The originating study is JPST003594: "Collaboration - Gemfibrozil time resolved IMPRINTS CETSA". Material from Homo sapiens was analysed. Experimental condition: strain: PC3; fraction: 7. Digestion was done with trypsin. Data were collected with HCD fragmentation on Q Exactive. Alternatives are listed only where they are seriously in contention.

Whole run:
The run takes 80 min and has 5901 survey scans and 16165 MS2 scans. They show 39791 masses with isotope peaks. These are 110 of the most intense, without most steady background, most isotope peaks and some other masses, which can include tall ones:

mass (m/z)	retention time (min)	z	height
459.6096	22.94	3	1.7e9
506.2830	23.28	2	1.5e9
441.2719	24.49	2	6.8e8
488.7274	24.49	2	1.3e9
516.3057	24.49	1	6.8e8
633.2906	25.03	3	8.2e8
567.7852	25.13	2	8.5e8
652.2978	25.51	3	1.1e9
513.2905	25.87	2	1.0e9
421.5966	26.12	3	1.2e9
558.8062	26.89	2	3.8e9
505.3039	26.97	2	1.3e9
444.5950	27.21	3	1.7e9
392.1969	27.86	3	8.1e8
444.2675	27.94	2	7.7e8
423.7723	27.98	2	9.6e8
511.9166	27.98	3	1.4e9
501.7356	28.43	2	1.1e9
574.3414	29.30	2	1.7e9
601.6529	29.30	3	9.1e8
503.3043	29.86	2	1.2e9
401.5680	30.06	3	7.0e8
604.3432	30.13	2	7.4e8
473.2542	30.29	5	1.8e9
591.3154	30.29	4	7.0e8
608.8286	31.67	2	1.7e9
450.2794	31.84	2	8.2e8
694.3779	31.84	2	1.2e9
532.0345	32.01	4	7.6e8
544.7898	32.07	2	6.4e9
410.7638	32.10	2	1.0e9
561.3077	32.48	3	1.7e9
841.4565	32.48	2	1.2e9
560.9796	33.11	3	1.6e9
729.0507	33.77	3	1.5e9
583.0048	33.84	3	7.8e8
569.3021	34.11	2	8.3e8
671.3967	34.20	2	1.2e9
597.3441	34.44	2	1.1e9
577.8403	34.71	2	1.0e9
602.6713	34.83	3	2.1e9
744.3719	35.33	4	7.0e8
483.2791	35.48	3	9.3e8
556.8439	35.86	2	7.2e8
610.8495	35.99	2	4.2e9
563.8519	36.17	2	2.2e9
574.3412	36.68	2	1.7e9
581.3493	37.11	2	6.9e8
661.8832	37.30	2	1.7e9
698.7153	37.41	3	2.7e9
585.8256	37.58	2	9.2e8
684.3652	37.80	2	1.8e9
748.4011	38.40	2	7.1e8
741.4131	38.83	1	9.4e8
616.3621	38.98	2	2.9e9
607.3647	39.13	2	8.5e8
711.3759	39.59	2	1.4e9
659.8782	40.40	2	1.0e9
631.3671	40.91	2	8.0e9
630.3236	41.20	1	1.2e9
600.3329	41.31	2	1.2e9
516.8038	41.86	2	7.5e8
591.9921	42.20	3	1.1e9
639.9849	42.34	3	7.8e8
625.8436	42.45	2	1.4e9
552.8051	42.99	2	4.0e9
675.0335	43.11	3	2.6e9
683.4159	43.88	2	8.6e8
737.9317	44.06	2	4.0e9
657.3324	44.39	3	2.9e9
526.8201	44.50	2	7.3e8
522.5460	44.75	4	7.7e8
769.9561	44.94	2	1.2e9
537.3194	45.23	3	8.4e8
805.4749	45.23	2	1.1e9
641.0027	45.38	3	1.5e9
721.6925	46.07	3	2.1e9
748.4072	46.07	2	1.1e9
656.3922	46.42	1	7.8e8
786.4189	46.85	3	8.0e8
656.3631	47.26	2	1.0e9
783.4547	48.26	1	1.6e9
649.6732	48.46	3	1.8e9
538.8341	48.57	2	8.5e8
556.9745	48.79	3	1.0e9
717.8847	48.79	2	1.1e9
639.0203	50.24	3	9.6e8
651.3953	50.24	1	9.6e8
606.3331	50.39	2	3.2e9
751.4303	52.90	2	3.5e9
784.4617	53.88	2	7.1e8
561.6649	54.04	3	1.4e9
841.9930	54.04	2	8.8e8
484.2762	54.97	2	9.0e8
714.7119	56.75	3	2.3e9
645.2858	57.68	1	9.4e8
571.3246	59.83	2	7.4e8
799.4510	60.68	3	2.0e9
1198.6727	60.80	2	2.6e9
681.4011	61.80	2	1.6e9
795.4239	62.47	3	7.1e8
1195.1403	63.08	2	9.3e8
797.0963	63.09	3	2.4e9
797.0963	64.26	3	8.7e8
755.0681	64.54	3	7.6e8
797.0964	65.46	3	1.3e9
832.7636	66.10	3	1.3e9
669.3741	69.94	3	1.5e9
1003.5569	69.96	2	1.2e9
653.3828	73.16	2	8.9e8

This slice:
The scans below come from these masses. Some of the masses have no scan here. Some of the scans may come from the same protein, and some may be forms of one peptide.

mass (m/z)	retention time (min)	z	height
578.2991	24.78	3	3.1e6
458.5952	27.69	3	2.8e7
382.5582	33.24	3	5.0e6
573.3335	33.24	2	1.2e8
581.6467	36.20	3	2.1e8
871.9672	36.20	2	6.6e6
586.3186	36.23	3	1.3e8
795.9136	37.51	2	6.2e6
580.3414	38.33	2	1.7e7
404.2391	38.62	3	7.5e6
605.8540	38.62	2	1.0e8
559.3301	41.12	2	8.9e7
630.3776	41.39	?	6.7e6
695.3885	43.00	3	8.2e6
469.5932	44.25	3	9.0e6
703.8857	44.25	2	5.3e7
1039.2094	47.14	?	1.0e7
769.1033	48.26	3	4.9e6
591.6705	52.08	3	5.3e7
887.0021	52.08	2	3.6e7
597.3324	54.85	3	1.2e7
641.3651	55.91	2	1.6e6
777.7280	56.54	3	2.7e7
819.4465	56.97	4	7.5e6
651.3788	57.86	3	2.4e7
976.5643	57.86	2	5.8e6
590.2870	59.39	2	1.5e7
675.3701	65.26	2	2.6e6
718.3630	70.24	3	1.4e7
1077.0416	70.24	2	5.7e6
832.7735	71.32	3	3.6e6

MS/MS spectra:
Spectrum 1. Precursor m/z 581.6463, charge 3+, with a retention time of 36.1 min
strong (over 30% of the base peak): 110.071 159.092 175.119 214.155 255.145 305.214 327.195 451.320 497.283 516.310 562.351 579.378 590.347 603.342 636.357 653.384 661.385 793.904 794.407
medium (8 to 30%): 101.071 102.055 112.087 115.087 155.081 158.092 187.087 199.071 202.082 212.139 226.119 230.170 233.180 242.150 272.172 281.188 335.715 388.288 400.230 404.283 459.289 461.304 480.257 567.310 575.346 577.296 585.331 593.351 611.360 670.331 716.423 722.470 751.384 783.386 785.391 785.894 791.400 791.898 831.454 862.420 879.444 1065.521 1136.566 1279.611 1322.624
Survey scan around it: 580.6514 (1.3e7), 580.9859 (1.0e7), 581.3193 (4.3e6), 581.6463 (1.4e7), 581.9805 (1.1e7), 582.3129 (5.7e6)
Putative IDs:
1. (tmtpro)-VGEAWQDRPGAPR | 0.99
Labelled peaks: 101.071: immonium Q, 102.055: immonium E, 112.087: immonium R-NH3, 155.081: int(PG), 158.092: y1-NH3, 159.092: immonium W, 175.119: y1, 226.119: int(PGA), 255.145: y2-NH3, 272.172: y2, 305.214: whole tag, 327.195: y6^2, 400.230: y4, 404.283: b1, 461.304: b2, 480.257: y5-NH3, 497.283: y5, 562.351: a3, 577.296: y10^2, 590.347: b3, 636.357: y6-NH3, 653.384: y6, 661.385: b4, 670.331: y12^2, 751.384: y7-NH3, 879.444: y8-NH3, 1065.521: y9-NH3, 1136.566: y10-NH3, 1322.624: y12-NH3

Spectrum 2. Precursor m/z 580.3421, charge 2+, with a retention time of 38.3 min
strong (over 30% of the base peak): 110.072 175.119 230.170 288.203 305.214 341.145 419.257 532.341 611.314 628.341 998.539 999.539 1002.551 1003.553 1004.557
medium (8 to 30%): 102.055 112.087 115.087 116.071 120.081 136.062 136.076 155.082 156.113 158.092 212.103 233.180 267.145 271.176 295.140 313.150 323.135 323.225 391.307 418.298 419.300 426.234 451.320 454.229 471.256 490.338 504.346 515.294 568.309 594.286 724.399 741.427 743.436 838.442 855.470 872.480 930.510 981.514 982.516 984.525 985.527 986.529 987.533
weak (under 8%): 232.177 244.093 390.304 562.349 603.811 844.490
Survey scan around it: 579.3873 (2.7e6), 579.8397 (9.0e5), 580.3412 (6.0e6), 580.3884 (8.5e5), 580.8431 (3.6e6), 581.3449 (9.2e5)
Putative IDs:
1. (tmtpro)-NLPGGELR | 0.98
Labelled peaks: 102.055: immonium E, 112.087: immonium R-NH3, 158.092: y1-NH3, 175.119: y1, 212.103: int(PGG), 244.093: int(GGE), 271.176: y2-NH3, 288.203: y2, 305.214: whole tag, 341.145: int(PGGE), 419.257: b1, 454.229: int(PGGEL), 504.346: a2, 532.341: b2, 611.314: y6-NH3, 628.341: y6, 724.399: y7-NH3, 741.427: y7, 743.436: b5, 844.490: a6, 872.480: b6

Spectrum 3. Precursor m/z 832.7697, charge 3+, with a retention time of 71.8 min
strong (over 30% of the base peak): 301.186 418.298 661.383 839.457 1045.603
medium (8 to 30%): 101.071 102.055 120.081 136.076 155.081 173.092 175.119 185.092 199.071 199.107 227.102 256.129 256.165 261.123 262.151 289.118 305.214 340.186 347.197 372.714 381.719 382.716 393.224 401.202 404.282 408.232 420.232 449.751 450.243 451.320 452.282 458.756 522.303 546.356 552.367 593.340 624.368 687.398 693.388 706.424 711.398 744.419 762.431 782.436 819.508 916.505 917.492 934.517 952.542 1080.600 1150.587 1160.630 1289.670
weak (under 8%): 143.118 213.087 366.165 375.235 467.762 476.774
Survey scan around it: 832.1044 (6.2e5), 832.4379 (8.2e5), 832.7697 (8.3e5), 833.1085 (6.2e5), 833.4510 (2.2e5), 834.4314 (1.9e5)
Putative IDs:
1. (tmtpro)-LQDTATATTEDPELLAFLSR | 0.90
Labelled peaks: 101.071: immonium Q, 102.055: immonium E, 120.081: immonium F, 175.119: y1, 262.151: y2, 305.214: whole tag, 340.186: int(PEL), 375.235: y3, 418.298: b1, 522.303: y4, 546.356: b2, 593.340: y5, 661.383: b3, 706.424: y6, 744.419: b4-H2O, 762.431: b4, 819.508: y7, 916.505: b6-H2O, 917.492: b6-NH3, 934.517: b6, 1045.603: y9, 1160.630: y10, 1289.670: y11

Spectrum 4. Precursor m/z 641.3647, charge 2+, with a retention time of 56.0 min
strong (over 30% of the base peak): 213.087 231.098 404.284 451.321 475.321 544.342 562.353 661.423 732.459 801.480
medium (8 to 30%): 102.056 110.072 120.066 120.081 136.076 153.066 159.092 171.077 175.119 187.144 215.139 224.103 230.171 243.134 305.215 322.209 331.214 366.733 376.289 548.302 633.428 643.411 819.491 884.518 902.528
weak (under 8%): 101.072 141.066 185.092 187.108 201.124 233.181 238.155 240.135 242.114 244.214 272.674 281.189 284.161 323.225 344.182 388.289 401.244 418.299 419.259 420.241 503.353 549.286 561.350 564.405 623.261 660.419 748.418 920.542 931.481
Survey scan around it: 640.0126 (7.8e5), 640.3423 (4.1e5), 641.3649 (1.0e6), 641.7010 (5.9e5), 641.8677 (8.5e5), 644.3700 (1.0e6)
Putative IDs:
1. (tmtpro)-VASVASTLET | 0.99
Labelled peaks: 102.056: y1-H2O, 120.066: y1, 187.108: int(SV), 187.144: int(TL-CO), 215.139: int(TL), 231.098: y2-H2O, 243.134: int(LE), 305.215: whole tag, 344.182: y3-H2O, 376.289: a1, 404.284: b1, 475.321: b2, 544.342: b3-H2O, 562.353: b3, 633.428: a4, 643.411: b4-H2O, 661.423: b4, 732.459: b5, 801.480: b6-H2O, 819.491: b6, 902.528: b7-H2O, 920.542: b7

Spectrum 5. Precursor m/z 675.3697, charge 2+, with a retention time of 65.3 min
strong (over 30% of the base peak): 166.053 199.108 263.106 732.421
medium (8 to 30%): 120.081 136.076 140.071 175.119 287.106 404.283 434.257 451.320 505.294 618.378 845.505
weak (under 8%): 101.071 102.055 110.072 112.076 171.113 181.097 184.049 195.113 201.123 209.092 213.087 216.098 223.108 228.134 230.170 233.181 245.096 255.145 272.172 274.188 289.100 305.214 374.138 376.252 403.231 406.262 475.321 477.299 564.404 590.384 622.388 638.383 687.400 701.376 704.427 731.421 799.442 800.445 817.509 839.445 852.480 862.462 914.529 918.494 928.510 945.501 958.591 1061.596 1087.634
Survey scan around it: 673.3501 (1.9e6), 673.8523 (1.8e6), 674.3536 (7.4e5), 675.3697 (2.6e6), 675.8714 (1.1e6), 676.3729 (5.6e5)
Putative IDs:
1. (tmtpro)-EAINLLEPM(ox) | 0.99
Labelled peaks: 102.055: immonium E, 166.053: y1, 199.108: y2-CH4SO, 228.134: int(IN), 245.096: y2-H2O, 263.106: y2, 305.214: whole tag, 374.138: y3-H2O, 406.262: a1, 434.257: b1, 477.299: a2, 505.294: b2, 590.384: a3, 618.378: b3, 704.427: a4, 732.421: b4, 817.509: a5, 845.505: b5, 852.480: y8-CH4SO, 958.591: b6, 1087.634: b7

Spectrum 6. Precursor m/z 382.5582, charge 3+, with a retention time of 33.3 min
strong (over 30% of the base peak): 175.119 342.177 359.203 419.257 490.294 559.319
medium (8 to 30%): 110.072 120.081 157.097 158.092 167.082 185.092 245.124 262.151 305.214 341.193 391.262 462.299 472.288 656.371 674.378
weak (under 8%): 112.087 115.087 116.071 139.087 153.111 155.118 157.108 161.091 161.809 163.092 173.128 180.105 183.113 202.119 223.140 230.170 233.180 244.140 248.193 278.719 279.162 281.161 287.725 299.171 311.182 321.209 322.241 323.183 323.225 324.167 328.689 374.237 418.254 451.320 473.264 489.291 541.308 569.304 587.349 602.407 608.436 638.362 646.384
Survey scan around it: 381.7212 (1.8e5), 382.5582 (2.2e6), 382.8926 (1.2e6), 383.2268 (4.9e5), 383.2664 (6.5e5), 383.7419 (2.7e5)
Putative IDs:
1. (tmtpro)-NAPSLPSR | 0.99
Labelled peaks: 112.087: immonium R-NH3, 157.097: int(PS-CO), 157.108: y1-H2O, 158.092: y1-NH3, 167.082: int(PS-H2O), 175.119: y1, 180.105: y3^2, 185.092: int(PS), 244.140: y2-H2O, 245.124: y2-NH3, 262.151: y2, 305.214: whole tag, 328.689: y6^2, 341.193: y3-H2O, 342.177: y3-NH3, 359.203: y3, 391.262: a1, 419.257: b1, 462.299: a2, 472.288: y4, 473.264: b2-NH3, 490.294: b2, 541.308: y5-H2O, 559.319: y5, 587.349: b3, 638.362: y6-H2O, 646.384: a4, 656.371: y6, 674.378: b4

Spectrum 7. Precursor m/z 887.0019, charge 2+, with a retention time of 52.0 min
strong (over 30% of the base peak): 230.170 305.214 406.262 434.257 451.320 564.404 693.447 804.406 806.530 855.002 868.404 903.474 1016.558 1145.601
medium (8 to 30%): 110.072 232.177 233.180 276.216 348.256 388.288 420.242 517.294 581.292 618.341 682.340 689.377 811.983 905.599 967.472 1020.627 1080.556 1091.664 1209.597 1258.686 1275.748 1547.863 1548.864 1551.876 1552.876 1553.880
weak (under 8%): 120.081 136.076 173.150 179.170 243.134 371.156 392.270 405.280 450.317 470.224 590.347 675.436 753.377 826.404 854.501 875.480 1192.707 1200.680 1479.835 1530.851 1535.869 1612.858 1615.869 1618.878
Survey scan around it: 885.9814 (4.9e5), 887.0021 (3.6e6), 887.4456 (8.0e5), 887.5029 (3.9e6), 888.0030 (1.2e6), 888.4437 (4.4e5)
Putative IDs:
1. (tmtpro)-EM(ox)TADVIELK(tmtpro) | 0.99
Labelled peaks: 243.134: int(IE), 305.214: whole tag, 406.262: a1, 434.257: b1, 451.320: y1, 517.294: b2-CH4SO, 564.404: y2, 581.292: b2, 618.341: b3-CH4SO, 675.436: y3-H2O, 682.340: b3, 689.377: b4-CH4SO, 693.447: y3, 753.377: b4, 804.406: b5-CH4SO, 806.530: y4, 855.002: precursor-CH4SO^2, 868.404: b5, 903.474: b6-CH4SO, 905.599: y5, 967.472: b6, 1016.558: b7-CH4SO, 1020.627: y6, 1080.556: b7, 1091.664: y7, 1145.601: b8-CH4SO, 1192.707: y8, 1209.597: b8, 1258.686: b9-CH4SO, 1275.748: y9-CH4SO

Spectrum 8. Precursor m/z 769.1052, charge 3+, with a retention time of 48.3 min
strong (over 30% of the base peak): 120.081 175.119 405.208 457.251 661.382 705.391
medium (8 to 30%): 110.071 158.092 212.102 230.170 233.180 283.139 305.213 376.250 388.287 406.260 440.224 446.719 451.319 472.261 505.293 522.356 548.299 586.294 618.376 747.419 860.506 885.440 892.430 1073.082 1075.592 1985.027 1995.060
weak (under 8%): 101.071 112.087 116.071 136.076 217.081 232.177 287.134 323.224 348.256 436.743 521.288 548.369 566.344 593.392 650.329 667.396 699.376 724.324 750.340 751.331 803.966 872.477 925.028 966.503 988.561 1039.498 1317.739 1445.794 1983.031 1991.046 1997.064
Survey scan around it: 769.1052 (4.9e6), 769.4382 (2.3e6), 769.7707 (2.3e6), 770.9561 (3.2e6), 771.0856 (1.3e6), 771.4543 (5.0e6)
Putative IDs:
1. (tmtpro)-AELEIQK(tmtpro)DALEPGQR | 0.99
Labelled peaks: 101.071: immonium Q, 112.087: immonium R-NH3, 158.092: y1-NH3, 175.119: y1, 283.139: int(PGQ), 305.213: whole tag, 348.256: a1, 376.250: b1, 440.224: y4-NH3, 457.251: y4, 505.293: b2, 586.294: y5, 618.376: b3, 699.376: y6, 747.419: b4, 803.966: b9^2, 860.506: b5, 885.440: y8, 925.028: b11^2, 988.561: b6, 1317.739: y9, 1445.794: y10

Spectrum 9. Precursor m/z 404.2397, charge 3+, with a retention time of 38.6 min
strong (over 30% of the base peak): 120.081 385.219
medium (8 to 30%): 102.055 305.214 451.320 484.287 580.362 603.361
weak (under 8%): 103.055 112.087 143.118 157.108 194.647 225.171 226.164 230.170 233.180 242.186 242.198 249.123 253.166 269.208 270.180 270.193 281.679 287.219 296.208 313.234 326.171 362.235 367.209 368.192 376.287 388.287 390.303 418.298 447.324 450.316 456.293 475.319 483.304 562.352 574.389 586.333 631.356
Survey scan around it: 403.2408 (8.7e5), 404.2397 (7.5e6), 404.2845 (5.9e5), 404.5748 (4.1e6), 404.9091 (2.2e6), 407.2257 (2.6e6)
Putative IDs:
1. RLDVFEK(tmtpro) | 0.90
Labelled peaks: 102.055: immonium E, 112.087: immonium R-NH3, 120.081: immonium F, 226.164: y1^2, 242.198: a2, 253.166: b2-NH3, 270.193: b2, 281.679: y2-H2O^2, 305.214: whole tag, 367.209: b3-H2O, 368.192: b3-NH3, 385.219: b3, 451.320: y1, 456.293: a4, 484.287: b4, 562.352: y2-H2O, 580.362: y2, 603.361: a5, 631.356: b5

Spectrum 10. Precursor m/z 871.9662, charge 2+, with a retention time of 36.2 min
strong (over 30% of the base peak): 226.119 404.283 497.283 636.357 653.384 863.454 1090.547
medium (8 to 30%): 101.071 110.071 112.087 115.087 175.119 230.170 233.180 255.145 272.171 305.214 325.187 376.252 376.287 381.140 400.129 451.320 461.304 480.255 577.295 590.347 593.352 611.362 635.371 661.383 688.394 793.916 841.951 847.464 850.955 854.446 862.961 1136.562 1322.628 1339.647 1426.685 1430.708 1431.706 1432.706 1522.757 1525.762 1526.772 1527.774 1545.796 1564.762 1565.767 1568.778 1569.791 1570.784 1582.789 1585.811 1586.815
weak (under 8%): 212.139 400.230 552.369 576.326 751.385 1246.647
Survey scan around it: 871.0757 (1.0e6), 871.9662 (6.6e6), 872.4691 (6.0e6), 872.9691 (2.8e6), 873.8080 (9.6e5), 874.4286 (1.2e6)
Same neutral mass as scan 1, in a different charge state and at about the same time. Recurring here: that scan's b3, b4, y1, y2, y4, y5, y6 and y10^2.
Putative IDs:
1. (tmtpro)-VGEAWQDRPGAPR | 0.99
Labelled peaks: 101.071: immonium Q, 112.087: immonium R-NH3, 175.119: y1, 226.119: int(PGA), 255.145: y2-NH3, 272.171: y2, 305.214: whole tag, 376.287: a1, 400.230: y4, 404.283: b1, 461.304: b2, 480.255: y5-NH3, 497.283: y5, 577.295: y10^2, 590.347: b3, 636.357: y6-NH3, 653.384: y6, 661.383: b4, 751.385: y7-NH3, 847.464: b5, 862.961: precursor-H2O^2, 863.454: precursor-NH3^2, 1090.547: b7, 1136.562: y10-NH3, 1246.647: b8, 1322.628: y12-NH3, 1339.647: y12

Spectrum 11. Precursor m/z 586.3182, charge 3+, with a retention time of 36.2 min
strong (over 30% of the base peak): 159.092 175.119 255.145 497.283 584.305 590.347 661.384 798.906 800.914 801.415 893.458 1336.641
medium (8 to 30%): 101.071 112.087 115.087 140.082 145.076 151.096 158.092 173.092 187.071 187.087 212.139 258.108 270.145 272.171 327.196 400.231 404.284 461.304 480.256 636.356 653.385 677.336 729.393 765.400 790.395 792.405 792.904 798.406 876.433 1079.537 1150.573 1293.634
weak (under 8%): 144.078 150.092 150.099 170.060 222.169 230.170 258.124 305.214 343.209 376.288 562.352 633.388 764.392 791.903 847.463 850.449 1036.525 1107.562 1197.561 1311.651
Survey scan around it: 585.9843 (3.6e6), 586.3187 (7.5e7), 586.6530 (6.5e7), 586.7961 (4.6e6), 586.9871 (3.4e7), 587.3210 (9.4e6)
Putative IDs:
1. (tmtpro)-VGEAWQERPGAPR | 0.99
Labelled peaks: 101.071: immonium Q, 112.087: immonium R-NH3, 158.092: y1-NH3, 159.092: immonium W, 175.119: y1, 187.071: int(GE), 255.145: y2-NH3, 258.108: int(QE), 258.124: int(AW), 272.171: y2, 305.214: whole tag, 327.196: y6^2, 343.209: y3, 376.288: a1, 400.231: y4, 404.284: b1, 461.304: b2, 480.256: y5-NH3, 497.283: y5, 562.352: a3, 584.305: y10^2, 590.347: b3, 633.388: a4, 636.356: y6-NH3, 653.385: y6, 661.384: b4, 677.336: y12^2, 765.400: y7-NH3, 847.463: b5, 893.458: y8-NH3, 1079.537: y9-NH3, 1150.573: y10-NH3, 1336.641: y12-NH3

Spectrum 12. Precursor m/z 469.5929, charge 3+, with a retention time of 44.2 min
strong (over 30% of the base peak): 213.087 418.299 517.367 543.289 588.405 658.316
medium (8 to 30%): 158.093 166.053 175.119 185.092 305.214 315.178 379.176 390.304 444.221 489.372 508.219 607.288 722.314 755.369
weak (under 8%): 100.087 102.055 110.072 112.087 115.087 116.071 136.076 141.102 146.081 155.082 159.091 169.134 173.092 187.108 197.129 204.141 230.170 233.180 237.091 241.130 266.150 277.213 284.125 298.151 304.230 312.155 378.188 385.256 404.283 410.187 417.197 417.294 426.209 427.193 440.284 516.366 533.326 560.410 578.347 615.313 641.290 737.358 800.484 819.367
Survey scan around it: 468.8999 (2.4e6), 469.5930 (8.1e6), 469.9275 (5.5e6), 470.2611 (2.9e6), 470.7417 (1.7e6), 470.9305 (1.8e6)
Putative IDs:
1. (tmtpro)-LVAPDVEGM(ox)R | 0.99
Labelled peaks: 102.055: immonium E, 112.087: immonium R-NH3, 158.093: y1-NH3, 175.119: y1, 185.092: int(PD-CO), 213.087: int(PD), 284.125: int(APD), 305.214: whole tag, 312.155: int(PDV), 315.178: y3-CH4SO, 378.188: y7-CH4SO^2, 379.176: y3, 390.304: a1, 410.187: y7^2, 418.299: b1, 444.221: y4-CH4SO, 489.372: a2, 508.219: y4, 517.367: b2, 543.289: y5-CH4SO, 560.410: a3, 588.405: b3, 607.288: y5, 658.316: y6-CH4SO, 722.314: y6, 755.369: y7-CH4SO, 800.484: b5, 819.367: y7

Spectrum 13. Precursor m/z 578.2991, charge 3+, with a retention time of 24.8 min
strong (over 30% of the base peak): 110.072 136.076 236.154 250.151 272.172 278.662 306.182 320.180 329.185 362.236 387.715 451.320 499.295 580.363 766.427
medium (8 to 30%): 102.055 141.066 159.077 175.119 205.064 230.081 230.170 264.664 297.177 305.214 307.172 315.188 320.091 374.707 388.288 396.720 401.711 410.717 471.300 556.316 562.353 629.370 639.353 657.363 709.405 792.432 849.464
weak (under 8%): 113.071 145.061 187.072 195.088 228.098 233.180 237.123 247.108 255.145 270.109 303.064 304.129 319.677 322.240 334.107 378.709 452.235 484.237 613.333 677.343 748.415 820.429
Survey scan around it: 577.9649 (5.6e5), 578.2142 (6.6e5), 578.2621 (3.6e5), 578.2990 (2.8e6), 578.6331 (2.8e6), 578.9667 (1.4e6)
Putative IDs:
1. (tmtpro)-GHGTYM(ox)GEEK(tmtpro) | 0.99
Labelled peaks: 102.055: immonium E, 110.072: immonium H, 136.076: immonium Y, 141.066: int(GT-H2O), 159.077: int(GT), 187.072: int(GE), 195.088: int(HG), 205.064: int(M(ox)G), 250.151: b2^2, 278.662: b3^2, 305.214: whole tag, 320.180: b4-H2O^2, 329.185: b4^2, 334.107: int(M(ox)GE), 362.236: b1, 401.711: b5-H2O^2, 410.717: b5^2, 451.320: y1, 471.300: a2, 484.237: b6^2, 499.295: b2, 556.316: b3, 562.353: y2-H2O, 580.363: y2, 629.370: a4, 639.353: b4-H2O, 657.363: b4, 709.405: y3, 748.415: y4-H2O, 766.427: y4, 792.432: a5, 820.429: b5, 849.464: y5-CH4SO

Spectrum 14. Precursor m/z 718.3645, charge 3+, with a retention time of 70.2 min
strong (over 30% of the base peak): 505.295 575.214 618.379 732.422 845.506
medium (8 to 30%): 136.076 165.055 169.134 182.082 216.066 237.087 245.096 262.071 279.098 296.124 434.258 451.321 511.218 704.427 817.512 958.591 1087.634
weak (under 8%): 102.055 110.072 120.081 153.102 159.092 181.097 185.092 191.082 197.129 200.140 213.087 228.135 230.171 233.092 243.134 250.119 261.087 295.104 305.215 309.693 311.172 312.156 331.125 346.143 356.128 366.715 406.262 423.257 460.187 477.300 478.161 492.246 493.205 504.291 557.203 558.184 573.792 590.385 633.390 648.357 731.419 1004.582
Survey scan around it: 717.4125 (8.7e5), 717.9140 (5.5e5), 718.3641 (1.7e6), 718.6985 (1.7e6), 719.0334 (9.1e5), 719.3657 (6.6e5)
Relative to scan 5, the neutral mass is about 803.35 Da heavier. Shared peaks include scan 5's b1, b2, b3, b4, b5, b6 and b7.
Putative IDs:
1. (tmtpro)-EAINLLEPM(ox)TNDPVNY | 0.98
Labelled peaks: 102.055: immonium E, 136.076: immonium Y, 169.134: int(PV-CO), 182.082: y1, 185.092: int(DP-CO), 197.129: int(PV), 200.140: int(IN-CO), 213.087: int(DP), 228.135: int(IN), 243.134: int(LE), 245.096: int(PM(ox)), 279.098: y2-NH3, 296.124: y2, 305.215: whole tag, 311.172: int(PVN), 312.156: int(DPV), 331.125: int(TND), 346.143: int(PM(ox)T), 406.262: a1, 434.258: b1, 460.187: int(PM(ox)TN), 477.300: a2, 478.161: int(M(ox)TND), 492.246: y4, 505.295: b2, 575.214: int(PM(ox)TND), 590.385: a3, 618.379: b3, 704.427: a4, 732.422: b4, 817.512: a5, 845.506: b5, 958.591: b6, 1087.634: b7

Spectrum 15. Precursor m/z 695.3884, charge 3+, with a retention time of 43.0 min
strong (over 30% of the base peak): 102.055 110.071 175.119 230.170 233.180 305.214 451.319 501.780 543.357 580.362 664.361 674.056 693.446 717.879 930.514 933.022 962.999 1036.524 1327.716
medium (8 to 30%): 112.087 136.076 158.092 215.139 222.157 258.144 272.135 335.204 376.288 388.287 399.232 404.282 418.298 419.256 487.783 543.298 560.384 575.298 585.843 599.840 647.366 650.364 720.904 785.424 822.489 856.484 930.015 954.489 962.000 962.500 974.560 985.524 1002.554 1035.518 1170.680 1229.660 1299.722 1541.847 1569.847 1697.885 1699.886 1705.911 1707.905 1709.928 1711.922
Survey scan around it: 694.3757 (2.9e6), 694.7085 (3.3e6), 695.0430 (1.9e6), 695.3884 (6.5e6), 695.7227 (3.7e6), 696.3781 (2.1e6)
Putative IDs:
1. (tmtpro)-VRPSEEM(ox)LELEK(tmtpro) | 0.99
Labelled peaks: 102.055: immonium E, 112.087: immonium R-NH3, 305.214: whole tag, 376.288: a1, 404.282: b1, 451.319: y1, 501.780: b6^2, 543.357: b2-NH3, 560.384: b2, 575.298: b7^2, 580.362: y2, 674.056: precursor-CH4SO^3, 693.446: y3, 822.489: y4, 856.484: b5-NH3, 974.560: a6, 985.524: b6-NH3, 1002.554: b6, 1327.716: b9-CH4SO, 1569.847: b11-CH4SO

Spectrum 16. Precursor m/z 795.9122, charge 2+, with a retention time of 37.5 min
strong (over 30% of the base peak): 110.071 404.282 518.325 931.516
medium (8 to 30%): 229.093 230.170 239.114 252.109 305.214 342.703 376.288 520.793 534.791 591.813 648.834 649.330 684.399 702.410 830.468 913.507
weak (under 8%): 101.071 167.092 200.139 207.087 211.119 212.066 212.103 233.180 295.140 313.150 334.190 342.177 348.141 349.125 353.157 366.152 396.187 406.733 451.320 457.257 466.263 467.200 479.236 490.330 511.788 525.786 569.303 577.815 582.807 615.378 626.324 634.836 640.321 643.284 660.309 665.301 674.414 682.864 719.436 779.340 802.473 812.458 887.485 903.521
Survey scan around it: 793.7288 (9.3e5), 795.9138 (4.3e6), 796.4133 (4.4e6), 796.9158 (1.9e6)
Putative IDs:
1. (tmtpro)-VNPSQTHNNLY | 0.99
Labelled peaks: 101.071: immonium Q, 110.071: immonium H, 211.119: int(TH-CO), 212.103: int(NP), 229.093: int(NN), 239.114: int(TH), 252.109: int(HN), 295.140: int(PSQ-H2O), 305.214: whole tag, 313.150: int(PSQ), 342.177: int(NNL), 353.157: int(THN), 366.152: int(HNN), 376.288: a1, 404.282: b1, 467.200: int(THNN), 479.236: int(HNNL), 490.330: a2, 518.325: b2, 525.786: b7-H2O^2, 534.791: b7^2, 582.807: b8-H2O^2, 591.813: b8^2, 615.378: b3, 640.321: b9-NH3^2, 643.284: y5-NH3, 648.834: b9^2, 649.330: b9^2 M+1, 660.309: y5, 665.301: int(PSQTHN), 674.414: a4, 684.399: b4-H2O, 702.410: b4, 802.473: a5, 812.458: b5-H2O, 830.468: b5, 903.521: a6, 913.507: b6-H2O, 931.516: b6

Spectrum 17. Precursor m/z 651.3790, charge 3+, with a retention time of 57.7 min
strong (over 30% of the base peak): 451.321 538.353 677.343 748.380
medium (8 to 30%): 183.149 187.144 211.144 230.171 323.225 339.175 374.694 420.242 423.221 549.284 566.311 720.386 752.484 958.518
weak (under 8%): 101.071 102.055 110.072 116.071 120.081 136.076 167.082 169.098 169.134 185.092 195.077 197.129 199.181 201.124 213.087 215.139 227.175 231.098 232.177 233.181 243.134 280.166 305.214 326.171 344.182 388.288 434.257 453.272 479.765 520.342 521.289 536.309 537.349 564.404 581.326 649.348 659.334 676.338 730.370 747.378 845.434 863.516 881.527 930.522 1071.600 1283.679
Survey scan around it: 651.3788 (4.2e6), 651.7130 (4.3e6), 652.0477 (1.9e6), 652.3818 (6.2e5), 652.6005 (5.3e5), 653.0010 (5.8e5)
Putative IDs:
1. (tmtpro)-DEQAPLLETISK(tmtpro) | 0.99
Labelled peaks: 101.071: immonium Q, 102.055: immonium E, 169.098: int(AP), 183.149: int(PL-CO), 187.144: int(TI-CO), 197.129: int(TI-H2O), 199.181: int(LL-CO), 201.124: int(IS), 211.144: int(PL), 213.087: int(ET-H2O), 215.139: int(TI), 227.175: int(LL), 231.098: int(ET), 243.134: int(LE), 305.214: whole tag, 326.171: int(LET-H2O), 344.182: int(LET), 420.242: b1, 451.321: y1, 453.272: int(PLLE), 520.342: y2-H2O, 521.289: a2, 538.353: y2, 549.284: b2, 649.348: a3, 659.334: b3-H2O, 677.343: b3, 720.386: a4, 730.370: b4-H2O, 748.380: b4, 752.484: y4, 845.434: b5, 863.516: y5-H2O, 881.527: y5, 930.522: a6, 958.518: b6, 1071.600: b7, 1283.679: b9-H2O

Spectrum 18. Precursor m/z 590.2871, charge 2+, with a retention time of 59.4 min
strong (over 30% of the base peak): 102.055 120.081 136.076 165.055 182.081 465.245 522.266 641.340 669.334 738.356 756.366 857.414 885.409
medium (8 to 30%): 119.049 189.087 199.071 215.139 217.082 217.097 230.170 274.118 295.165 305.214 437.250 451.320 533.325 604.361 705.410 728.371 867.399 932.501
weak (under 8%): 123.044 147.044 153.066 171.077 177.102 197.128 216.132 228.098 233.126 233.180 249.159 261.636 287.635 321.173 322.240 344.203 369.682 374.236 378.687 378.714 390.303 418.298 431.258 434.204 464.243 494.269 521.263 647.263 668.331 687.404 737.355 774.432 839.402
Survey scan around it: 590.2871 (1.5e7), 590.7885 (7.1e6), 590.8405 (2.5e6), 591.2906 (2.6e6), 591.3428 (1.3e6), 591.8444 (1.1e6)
Putative IDs:
1. (tmtpro)-C(cam)GFSELY | 0.99
Labelled peaks: 102.055: immonium E, 120.081: immonium F, 136.076: immonium Y, 182.081: y1, 189.087: int(SE-CO), 199.071: int(SE-H2O), 217.082: int(SE), 295.165: y2, 305.214: whole tag, 437.250: a1, 465.245: b1, 494.269: a2, 522.266: b2, 641.340: a3, 669.334: b3, 728.371: a4, 738.356: b4-H2O, 756.366: b4, 857.414: a5, 867.399: b5-H2O, 885.409: b5

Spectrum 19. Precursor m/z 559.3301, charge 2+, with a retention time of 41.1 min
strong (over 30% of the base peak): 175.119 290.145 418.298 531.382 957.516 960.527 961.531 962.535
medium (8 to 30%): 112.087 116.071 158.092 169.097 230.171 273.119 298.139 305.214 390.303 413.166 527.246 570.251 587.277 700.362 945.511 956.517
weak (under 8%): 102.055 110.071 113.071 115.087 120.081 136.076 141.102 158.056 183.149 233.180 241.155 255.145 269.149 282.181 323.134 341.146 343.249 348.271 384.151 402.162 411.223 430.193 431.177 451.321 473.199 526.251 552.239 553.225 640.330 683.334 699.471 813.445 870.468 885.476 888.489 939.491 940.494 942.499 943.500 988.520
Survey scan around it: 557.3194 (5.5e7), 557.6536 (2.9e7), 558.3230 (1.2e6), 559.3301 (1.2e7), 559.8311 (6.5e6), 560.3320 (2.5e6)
Putative IDs:
1. (tmtpro)-ILPAEDR | 0.98
Labelled peaks: 102.055: immonium E, 112.087: immonium R-NH3, 141.102: int(PA-CO), 158.092: y1-NH3, 169.097: int(PA), 175.119: y1, 273.119: y2-NH3, 282.181: int(LPA), 290.145: y2, 298.139: int(PAE), 305.214: whole tag, 390.303: a1, 402.162: y3-NH3, 411.223: int(LPAE), 413.166: int(PAED), 418.298: b1, 473.199: y4-NH3, 531.382: b2, 570.251: y5-NH3, 587.277: y5, 683.334: y6-NH3, 699.471: b4, 700.362: y6

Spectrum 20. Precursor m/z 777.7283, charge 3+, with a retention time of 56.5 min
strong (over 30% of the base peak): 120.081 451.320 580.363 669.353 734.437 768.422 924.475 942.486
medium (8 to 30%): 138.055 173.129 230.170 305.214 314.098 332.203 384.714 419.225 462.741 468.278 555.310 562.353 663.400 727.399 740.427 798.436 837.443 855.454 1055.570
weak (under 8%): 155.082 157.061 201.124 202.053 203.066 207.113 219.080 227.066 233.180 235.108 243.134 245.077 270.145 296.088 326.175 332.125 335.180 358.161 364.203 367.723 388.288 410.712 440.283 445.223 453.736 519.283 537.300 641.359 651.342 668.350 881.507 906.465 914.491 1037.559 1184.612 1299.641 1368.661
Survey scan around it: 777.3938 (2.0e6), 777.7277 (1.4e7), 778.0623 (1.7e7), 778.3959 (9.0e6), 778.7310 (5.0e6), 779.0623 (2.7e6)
Putative IDs:
1. (tmtpro)-YSNVSSIEDSFAM(ox)EK(tmtpro) | 0.99
Labelled peaks: 120.081: immonium F, 173.129: int(SI-CO), 201.124: int(SI), 203.066: int(DS), 207.113: int(SF-CO), 219.080: int(AM(ox)), 227.066: int(ED-H2O), 235.108: int(SF), 243.134: int(IE), 245.077: int(ED), 305.214: whole tag, 332.203: y3-CH4SO^2, 358.161: int(IED), 364.203: y3^2, 440.283: a1, 451.320: y1, 468.278: b1, 537.300: b2-H2O, 555.310: b2, 562.353: y2-H2O, 580.363: y2, 641.359: a3, 651.342: b3-H2O, 663.400: y3-CH4SO, 669.353: b3, 727.399: y3, 734.437: y4-CH4SO, 740.427: a4, 768.422: b4, 798.436: y4, 837.443: b5-H2O, 855.454: b5, 881.507: y5-CH4SO, 914.491: a6, 924.475: b6-H2O, 942.486: b6, 1037.559: b7-H2O, 1055.570: b7, 1184.612: b8, 1299.641: b9, 1368.661: b10-H2O

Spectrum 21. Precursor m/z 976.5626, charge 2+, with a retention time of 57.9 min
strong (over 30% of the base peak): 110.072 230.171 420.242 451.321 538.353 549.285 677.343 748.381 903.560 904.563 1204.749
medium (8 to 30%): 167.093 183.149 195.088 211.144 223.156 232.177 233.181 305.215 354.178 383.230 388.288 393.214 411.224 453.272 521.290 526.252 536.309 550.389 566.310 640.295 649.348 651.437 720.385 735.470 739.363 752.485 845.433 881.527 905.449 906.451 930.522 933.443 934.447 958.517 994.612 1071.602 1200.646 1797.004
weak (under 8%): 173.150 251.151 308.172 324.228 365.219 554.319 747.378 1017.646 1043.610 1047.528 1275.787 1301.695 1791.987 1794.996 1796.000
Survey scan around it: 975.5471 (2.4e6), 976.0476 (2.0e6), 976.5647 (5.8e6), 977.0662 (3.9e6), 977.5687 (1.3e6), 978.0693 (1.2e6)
The same neutral mass as scan 17, at another charge and at about the same time. The peaks in common include that scan's b4, b5, b6, b7, y1, y2, y4 and y5.
Putative IDs:
1. (tmtpro)-DEQAPLLETISK(tmtpro) | 0.99
Labelled peaks: 183.149: int(PL-CO), 211.144: int(PL), 305.215: whole tag, 324.228: int(PLL), 420.242: b1, 451.321: y1, 453.272: int(PLLE), 521.290: a2, 538.353: y2, 549.285: b2, 554.319: int(PLLET), 649.348: a3, 651.437: y3, 677.343: b3, 720.385: a4, 748.381: b4, 752.485: y4, 845.433: b5, 881.527: y5, 930.522: a6, 958.517: b6, 994.612: y6, 1043.610: a7, 1071.602: b7, 1200.646: b8, 1204.749: y8, 1275.787: y9, 1301.695: b9

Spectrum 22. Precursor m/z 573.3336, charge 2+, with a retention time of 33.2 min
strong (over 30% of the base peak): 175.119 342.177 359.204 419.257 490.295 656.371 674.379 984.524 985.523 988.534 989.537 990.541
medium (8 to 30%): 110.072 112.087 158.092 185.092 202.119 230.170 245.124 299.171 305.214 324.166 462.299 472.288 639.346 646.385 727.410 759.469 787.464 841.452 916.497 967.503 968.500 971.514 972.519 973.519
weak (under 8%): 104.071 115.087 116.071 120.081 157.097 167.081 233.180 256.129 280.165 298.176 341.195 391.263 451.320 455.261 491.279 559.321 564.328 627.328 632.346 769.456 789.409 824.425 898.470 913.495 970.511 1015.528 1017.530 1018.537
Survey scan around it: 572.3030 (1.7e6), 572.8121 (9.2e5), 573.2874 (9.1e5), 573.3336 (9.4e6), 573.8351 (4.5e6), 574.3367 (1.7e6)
The same neutral mass as scan 6, at another charge and at about the same time. Shared peaks include scan 6's b1, b2, b4, y1, y3, y4, y5 and y6.
Putative IDs:
1. (tmtpro)-NAPSLPSR | 0.99
Labelled peaks: 112.087: immonium R-NH3, 158.092: y1-NH3, 175.119: y1, 245.124: y2-NH3, 256.129: int(APS), 280.165: y5^2, 298.176: int(PSL), 305.214: whole tag, 341.195: y3-H2O, 342.177: y3-NH3, 359.204: y3, 391.263: a1, 419.257: b1, 455.261: y4-NH3, 462.299: a2, 472.288: y4, 490.295: b2, 559.321: y5, 564.328: precursor-H2O^2, 639.346: y6-NH3, 646.385: a4, 656.371: y6, 674.379: b4, 727.410: y7, 759.469: a5, 769.456: b5-H2O, 787.464: b5

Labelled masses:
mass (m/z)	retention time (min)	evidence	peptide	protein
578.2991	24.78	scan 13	(tmtpro)-GHGTYM(ox)GEEK(tmtpro)	EXOSC2
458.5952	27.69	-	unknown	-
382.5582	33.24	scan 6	(tmtpro)-NAPSLPSR	PALM2AKAP2
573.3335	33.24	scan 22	(tmtpro)-NAPSLPSR	PALM2AKAP2
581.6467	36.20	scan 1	(tmtpro)-VGEAWQDRPGAPR	ZNF185
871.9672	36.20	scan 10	(tmtpro)-VGEAWQDRPGAPR	ZNF185
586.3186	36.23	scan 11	(tmtpro)-VGEAWQERPGAPR	ZNF185
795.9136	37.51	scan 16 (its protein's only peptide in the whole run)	(tmtpro)-VNPSQTHNNLY	SEC23B (rests on one peptide)
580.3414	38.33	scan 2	(tmtpro)-NLPGGELR	EXOSC2
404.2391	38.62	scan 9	RLDVFEK(tmtpro)	PSMD1
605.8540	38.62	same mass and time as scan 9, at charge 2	RLDVFEK(tmtpro)	PSMD1
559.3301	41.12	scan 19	(tmtpro)-ILPAEDR	PALM2AKAP2
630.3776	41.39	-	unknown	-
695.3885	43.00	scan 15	(tmtpro)-VRPSEEM(ox)LELEK(tmtpro)	PALM2AKAP2
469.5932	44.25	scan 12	(tmtpro)-LVAPDVEGM(ox)R	ZNF185
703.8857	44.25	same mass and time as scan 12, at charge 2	(tmtpro)-LVAPDVEGM(ox)R	ZNF185
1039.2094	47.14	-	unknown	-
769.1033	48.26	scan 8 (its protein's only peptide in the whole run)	(tmtpro)-AELEIQK(tmtpro)DALEPGQR	APRT (rests on one peptide)
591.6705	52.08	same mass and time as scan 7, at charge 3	(tmtpro)-EM(ox)TADVIELK(tmtpro)	IARS2
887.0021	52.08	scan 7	(tmtpro)-EM(ox)TADVIELK(tmtpro)	IARS2
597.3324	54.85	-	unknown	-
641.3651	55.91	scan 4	(tmtpro)-VASVASTLET	IARS2
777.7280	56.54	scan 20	(tmtpro)-YSNVSSIEDSFAM(ox)EK(tmtpro)	ZNF185
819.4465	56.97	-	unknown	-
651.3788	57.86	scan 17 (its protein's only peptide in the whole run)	(tmtpro)-DEQAPLLETISK(tmtpro)	ERICH5 (rests on one peptide)
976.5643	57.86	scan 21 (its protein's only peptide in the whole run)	(tmtpro)-DEQAPLLETISK(tmtpro)	ERICH5 (rests on one peptide)
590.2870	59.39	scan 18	(tmtpro)-C(cam)GFSELY	IARS2
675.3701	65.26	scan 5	(tmtpro)-EAINLLEPM(ox)	PSMD1
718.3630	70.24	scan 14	(tmtpro)-EAINLLEPM(ox)TNDPVNY	PSMD1
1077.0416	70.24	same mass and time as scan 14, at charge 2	(tmtpro)-EAINLLEPM(ox)TNDPVNY	PSMD1
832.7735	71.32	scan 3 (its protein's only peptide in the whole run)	(tmtpro)-LQDTATATTEDPELLAFLSR	FUT11 (rests on one peptide)

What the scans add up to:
- Scans 1, 10, 11, 12 and 20: 4 peptides of Zinc finger protein 185 (ZNF185, O15231). These scans cover residues 296-305, 417-429, 483-495 and 597-611 of its 689 residues.
- Scans 2 and 13: 2 peptides of Exosome complex component RRP4 (EXOSC2, Q13868). These scans cover residues 42-51 and 114-121 of its 293 residues.
- Scans 4, 7 and 18: 3 peptides of Isoleucine--tRNA ligase, mitochondrial (IARS2, Q9NSE4). These scans cover residues 91-97, 337-346 and 948-957 of its 1012 residues.
- Scans 5, 9 and 14: 3 peptides of 26S proteasome non-ATPase regulatory subunit 1 (PSMD1, Q99460). These scans cover residues 159-165 and 667-682 of its 953 residues.
- Scans 6, 15, 19 and 22: 3 peptides of PALM2-AKAP2 fusion protein (PALM2AKAP2, Q9Y2D5). These scans cover residues 440-451, 874-880 and 984-991 of its 1103 residues.